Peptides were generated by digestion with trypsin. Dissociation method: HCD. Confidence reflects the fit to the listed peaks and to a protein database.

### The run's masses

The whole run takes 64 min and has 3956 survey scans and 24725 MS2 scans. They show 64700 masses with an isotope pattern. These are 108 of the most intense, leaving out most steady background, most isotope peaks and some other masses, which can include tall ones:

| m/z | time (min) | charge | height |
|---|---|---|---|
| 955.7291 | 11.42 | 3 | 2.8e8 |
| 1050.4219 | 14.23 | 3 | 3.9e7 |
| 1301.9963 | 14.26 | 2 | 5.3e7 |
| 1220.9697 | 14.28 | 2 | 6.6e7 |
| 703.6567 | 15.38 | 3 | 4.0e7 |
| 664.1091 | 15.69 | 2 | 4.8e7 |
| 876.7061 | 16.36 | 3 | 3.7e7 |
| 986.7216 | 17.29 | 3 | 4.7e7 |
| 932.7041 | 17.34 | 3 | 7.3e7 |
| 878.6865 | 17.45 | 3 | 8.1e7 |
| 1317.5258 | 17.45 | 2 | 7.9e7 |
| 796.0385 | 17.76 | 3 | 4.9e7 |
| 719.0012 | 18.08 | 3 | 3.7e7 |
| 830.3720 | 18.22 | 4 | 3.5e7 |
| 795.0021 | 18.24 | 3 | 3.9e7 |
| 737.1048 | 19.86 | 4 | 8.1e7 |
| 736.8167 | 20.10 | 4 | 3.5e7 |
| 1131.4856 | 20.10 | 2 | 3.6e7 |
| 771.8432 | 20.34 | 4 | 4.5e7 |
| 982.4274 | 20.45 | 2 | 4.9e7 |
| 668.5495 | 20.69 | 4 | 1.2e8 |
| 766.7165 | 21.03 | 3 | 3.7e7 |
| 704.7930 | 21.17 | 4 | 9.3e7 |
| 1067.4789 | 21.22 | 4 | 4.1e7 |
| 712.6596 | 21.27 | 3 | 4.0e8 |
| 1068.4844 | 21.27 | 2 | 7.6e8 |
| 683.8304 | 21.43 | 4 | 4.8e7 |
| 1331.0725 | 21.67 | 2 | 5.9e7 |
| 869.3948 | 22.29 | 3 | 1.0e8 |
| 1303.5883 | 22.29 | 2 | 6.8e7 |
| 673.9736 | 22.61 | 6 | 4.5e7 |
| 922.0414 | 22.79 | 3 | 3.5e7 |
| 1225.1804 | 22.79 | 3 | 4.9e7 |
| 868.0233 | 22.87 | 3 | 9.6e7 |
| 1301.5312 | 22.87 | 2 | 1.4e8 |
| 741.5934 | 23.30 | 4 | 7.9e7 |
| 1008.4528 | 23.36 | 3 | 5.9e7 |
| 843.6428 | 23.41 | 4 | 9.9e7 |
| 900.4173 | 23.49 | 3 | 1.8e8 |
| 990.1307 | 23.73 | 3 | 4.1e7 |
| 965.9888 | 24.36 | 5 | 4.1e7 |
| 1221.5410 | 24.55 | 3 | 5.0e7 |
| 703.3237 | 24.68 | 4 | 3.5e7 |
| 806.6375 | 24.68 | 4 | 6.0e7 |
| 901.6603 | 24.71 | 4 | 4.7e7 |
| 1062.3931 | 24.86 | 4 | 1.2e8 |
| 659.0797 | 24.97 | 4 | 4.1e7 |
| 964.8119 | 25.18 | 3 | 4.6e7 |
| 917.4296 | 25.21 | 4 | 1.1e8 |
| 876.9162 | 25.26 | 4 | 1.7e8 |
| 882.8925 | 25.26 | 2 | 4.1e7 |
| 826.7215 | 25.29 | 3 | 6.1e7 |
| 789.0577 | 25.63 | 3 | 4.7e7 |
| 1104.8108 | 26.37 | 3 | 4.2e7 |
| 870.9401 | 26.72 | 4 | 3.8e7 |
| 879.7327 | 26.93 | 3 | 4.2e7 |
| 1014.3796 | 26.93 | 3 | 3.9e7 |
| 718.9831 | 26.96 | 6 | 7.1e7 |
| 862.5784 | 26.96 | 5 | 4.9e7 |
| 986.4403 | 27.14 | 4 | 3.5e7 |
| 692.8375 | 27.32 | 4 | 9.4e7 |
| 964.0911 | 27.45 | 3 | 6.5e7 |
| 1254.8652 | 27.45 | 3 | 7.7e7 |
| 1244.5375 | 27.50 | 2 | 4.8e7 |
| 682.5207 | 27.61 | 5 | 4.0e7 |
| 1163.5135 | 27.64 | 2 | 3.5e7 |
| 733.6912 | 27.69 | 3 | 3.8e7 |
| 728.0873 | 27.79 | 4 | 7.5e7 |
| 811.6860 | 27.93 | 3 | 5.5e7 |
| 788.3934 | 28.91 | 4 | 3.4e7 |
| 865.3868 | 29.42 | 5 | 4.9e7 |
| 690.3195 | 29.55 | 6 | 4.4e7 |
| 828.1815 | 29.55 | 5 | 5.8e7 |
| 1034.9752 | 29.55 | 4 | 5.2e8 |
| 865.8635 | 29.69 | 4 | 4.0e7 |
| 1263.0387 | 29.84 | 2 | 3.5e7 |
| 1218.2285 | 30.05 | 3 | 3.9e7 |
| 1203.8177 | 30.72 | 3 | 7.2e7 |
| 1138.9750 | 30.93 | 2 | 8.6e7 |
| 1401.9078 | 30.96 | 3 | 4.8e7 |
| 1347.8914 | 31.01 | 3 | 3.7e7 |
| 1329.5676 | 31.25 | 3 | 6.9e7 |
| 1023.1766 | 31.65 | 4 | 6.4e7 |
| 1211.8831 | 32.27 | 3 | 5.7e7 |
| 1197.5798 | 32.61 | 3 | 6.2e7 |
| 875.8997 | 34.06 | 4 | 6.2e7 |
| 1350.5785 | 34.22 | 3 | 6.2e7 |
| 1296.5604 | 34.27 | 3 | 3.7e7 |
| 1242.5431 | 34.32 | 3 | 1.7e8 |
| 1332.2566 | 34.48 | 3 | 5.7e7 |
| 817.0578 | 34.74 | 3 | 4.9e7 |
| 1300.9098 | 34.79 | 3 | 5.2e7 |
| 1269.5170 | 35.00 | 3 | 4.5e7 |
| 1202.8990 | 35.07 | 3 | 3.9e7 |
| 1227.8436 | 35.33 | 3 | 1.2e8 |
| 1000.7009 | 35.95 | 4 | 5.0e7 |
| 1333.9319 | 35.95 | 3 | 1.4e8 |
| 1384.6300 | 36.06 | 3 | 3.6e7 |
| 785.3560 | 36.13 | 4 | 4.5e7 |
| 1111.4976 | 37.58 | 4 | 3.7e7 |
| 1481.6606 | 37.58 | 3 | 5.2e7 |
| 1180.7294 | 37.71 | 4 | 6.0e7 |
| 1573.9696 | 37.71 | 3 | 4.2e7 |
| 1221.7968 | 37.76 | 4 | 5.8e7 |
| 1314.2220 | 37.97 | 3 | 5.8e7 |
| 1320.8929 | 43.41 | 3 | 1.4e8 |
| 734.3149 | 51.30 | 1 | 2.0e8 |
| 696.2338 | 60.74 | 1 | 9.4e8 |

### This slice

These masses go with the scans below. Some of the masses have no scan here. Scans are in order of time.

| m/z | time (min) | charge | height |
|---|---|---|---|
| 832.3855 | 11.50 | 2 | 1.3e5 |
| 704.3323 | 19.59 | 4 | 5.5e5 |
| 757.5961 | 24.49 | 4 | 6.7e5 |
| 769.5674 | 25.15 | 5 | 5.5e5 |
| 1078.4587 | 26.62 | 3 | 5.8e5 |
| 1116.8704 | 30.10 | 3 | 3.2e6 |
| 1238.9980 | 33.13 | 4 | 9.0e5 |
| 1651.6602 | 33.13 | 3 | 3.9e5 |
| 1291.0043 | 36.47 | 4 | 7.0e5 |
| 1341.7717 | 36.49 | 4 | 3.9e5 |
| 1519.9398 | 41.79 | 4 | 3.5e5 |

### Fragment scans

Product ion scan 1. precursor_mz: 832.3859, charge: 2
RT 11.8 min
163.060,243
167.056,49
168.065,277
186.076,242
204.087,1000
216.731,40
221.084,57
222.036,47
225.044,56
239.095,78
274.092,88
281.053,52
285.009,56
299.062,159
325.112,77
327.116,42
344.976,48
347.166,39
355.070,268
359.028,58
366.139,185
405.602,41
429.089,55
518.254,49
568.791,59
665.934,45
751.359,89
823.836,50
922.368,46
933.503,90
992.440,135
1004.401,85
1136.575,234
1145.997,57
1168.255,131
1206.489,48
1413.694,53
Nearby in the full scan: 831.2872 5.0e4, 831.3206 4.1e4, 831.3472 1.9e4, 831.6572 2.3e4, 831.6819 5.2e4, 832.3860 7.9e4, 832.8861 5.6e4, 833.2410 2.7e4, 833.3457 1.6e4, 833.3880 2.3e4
Peaks accounted for: no ion series assigned
Match: unassigned

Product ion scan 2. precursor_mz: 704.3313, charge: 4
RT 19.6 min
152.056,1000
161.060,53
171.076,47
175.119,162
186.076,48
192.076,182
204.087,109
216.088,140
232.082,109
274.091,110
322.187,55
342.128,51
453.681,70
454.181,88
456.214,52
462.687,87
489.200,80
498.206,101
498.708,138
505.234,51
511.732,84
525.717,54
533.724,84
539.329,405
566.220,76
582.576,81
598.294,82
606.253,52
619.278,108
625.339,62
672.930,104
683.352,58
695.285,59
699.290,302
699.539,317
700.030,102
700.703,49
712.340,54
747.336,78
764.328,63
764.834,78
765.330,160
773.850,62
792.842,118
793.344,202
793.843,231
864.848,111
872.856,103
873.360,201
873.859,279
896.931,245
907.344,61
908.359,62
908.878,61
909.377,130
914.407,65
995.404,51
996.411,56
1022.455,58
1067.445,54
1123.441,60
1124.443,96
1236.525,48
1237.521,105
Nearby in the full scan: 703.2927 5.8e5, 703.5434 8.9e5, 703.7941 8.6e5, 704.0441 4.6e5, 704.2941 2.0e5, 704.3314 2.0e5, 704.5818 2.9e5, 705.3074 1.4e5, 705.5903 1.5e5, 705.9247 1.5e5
Peaks accounted for:
| m/z | ion |
|---|---|
| 175.119 | y1 |
| 511.732 | b9^2 |
| 539.329 | y5 |
| 598.294 | y18^3 |
| 773.850 | b15-17^2 |
| 896.931 | y18^2 |
| 1022.455 | b9 |
Match: YKSDSGQQQPSSVGNQSHSASDPGPIR, probability 60%; else other, probability 40%
Likely interfering peptide: QTEHSPEDAAC[Carbamidomethyl]GPGHIC[Carbamidomethyl]SEQNTNDR (4+), giving y4 505.234, y5 619.278, y6 747.336, b9 995.404, y9 1123.441, y10 1236.525

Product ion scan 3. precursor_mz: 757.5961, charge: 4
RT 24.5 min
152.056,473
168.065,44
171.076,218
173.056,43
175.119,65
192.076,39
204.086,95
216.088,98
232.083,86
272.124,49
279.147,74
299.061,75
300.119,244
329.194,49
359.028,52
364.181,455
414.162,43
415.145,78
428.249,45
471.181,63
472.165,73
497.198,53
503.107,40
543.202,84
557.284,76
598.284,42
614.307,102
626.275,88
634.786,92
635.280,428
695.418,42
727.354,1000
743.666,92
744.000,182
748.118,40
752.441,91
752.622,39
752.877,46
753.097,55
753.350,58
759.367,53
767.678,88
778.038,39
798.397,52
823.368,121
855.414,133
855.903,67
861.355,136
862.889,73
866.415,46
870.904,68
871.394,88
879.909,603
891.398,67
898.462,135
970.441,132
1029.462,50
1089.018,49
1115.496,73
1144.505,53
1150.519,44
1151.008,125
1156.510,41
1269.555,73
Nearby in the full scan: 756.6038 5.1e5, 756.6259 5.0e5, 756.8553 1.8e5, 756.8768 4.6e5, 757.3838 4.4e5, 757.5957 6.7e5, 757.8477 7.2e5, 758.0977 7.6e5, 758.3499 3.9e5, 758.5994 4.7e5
Peaks accounted for:
| m/z | ion |
|---|---|
| 175.119 | y1 |
| 279.147 | y5^2 |
| 329.194 | y3 |
| 364.181 | y7^2 |
| 428.249 | internal LKGE |
| 557.284 | y5 |
| 614.307 | y6 |
| 727.354 | y7 |
| 744.000 | b23^3 |
| 753.097 | prec-18^4 |
| 753.350 | prec-18^4 isotope |
| 767.678 | b24^3 |
| 798.397 | y8 |
| 855.414 | y9 |
| 1115.496 | b23^2 |
| 1151.008 | b24^2 |
Match: NGEKGET[Phospho]GAPGLKGENGLPGDNGAP[Oxidation]GPMGPR, probability 80%; else other, probability 20%

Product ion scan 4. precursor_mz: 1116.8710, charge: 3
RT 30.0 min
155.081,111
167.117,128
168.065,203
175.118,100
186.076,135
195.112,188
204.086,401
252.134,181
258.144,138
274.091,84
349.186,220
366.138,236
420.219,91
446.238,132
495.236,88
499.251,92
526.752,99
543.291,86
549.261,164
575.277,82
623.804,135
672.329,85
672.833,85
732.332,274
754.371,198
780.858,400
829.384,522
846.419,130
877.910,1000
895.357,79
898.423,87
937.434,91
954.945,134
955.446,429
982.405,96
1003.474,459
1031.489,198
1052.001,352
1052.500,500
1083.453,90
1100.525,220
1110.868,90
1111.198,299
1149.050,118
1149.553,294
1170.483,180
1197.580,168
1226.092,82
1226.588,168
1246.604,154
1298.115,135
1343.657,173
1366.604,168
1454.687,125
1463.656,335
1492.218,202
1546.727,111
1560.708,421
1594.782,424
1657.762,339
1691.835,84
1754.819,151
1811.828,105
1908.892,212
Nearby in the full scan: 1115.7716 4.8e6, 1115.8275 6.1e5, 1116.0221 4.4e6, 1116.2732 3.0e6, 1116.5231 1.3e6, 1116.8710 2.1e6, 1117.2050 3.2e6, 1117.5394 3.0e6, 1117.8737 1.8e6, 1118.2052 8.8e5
Peaks accounted for: no ion series assigned
Match: none found

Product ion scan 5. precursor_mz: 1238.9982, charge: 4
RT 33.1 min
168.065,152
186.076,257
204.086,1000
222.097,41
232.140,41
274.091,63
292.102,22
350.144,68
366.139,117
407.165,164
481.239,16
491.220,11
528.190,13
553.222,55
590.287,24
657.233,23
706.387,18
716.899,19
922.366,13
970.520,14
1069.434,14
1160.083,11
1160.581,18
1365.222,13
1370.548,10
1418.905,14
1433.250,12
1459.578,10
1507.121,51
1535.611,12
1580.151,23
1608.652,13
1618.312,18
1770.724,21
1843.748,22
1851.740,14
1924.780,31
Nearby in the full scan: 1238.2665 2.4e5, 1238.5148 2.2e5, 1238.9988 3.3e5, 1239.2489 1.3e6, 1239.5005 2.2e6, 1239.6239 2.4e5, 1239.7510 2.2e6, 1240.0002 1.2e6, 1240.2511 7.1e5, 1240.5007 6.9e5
Peaks accounted for: no ion series assigned
Match: none found

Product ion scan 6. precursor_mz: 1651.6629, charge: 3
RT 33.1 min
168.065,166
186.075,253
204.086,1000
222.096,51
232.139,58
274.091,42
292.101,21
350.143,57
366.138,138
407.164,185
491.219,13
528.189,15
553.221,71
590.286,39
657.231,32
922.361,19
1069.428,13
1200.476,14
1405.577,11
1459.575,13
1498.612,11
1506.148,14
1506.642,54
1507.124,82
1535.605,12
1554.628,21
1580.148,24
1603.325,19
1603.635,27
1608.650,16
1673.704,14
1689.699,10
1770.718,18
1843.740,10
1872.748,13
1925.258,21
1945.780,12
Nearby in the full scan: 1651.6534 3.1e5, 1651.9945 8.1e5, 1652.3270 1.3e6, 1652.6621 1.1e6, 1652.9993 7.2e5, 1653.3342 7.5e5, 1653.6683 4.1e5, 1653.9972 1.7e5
Peaks accounted for: no ion series assigned
Match: unassigned

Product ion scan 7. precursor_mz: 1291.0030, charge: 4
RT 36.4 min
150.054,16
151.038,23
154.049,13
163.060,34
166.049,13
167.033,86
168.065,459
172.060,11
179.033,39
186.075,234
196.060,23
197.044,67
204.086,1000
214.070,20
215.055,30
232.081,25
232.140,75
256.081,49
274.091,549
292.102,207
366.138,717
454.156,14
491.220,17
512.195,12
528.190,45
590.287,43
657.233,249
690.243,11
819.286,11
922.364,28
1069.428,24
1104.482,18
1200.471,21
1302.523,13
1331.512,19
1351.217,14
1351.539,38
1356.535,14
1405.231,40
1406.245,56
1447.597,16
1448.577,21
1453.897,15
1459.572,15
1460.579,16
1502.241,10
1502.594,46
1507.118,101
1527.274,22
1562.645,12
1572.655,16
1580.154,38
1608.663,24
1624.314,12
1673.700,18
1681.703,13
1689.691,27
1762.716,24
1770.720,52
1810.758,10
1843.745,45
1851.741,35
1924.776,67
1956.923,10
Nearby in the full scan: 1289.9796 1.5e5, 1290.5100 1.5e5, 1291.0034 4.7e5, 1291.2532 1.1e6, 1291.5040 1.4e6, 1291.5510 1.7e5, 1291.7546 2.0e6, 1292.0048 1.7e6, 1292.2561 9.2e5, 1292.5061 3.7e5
Peaks accounted for: no ion series assigned
Match: unidentified

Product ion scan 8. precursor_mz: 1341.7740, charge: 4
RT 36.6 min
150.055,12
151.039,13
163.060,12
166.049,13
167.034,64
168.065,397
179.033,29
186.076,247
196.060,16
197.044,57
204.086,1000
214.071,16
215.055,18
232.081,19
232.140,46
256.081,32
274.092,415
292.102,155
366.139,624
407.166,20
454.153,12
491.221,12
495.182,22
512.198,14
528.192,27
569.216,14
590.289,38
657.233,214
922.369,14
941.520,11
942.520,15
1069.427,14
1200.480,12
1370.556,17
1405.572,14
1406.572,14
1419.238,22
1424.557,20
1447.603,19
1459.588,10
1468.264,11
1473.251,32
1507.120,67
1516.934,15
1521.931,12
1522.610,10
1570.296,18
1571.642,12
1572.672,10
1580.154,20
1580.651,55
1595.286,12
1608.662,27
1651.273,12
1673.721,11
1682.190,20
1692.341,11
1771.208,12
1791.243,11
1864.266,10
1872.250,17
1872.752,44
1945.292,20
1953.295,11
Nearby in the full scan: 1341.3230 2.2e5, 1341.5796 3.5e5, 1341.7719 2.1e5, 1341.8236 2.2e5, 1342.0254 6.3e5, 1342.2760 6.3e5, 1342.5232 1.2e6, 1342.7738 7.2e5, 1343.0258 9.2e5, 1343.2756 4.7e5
Peaks accounted for: no ion series assigned
Match: no peptide assigned

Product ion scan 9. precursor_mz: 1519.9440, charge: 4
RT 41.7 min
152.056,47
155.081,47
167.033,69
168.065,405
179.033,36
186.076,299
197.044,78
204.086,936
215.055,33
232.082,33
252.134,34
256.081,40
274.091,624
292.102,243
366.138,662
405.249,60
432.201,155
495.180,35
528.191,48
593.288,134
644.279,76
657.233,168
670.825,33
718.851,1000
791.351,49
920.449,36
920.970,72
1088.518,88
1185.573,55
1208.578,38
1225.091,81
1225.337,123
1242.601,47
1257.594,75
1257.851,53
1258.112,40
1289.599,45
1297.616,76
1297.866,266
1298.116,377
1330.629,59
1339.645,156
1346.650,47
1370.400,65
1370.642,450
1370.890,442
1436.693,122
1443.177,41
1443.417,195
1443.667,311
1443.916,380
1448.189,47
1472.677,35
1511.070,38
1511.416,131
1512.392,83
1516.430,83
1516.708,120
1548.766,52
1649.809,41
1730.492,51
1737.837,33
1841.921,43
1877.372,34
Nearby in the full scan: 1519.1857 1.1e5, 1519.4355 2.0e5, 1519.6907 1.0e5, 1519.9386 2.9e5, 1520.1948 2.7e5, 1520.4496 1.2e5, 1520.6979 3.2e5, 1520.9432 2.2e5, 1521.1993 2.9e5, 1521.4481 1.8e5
Peaks accounted for: no ion series assigned
Match: unassigned

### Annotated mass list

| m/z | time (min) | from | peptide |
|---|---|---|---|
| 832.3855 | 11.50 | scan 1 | no label |
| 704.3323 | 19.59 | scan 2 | YKSDSGQQQPSSVGNQSHSASDPGPIR (uncertain) |
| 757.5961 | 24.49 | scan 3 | NGEKGET[Phospho]GAPGLKGENGLPGDNGAP[Oxidation]GPMGPR (uncertain) |
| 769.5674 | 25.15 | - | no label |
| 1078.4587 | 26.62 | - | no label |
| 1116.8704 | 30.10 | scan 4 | no label |
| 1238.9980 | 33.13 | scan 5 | no label |
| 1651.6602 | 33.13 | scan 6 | no label |
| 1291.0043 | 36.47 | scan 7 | no label |
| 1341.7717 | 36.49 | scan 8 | no label |
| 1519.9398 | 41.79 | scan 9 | no label |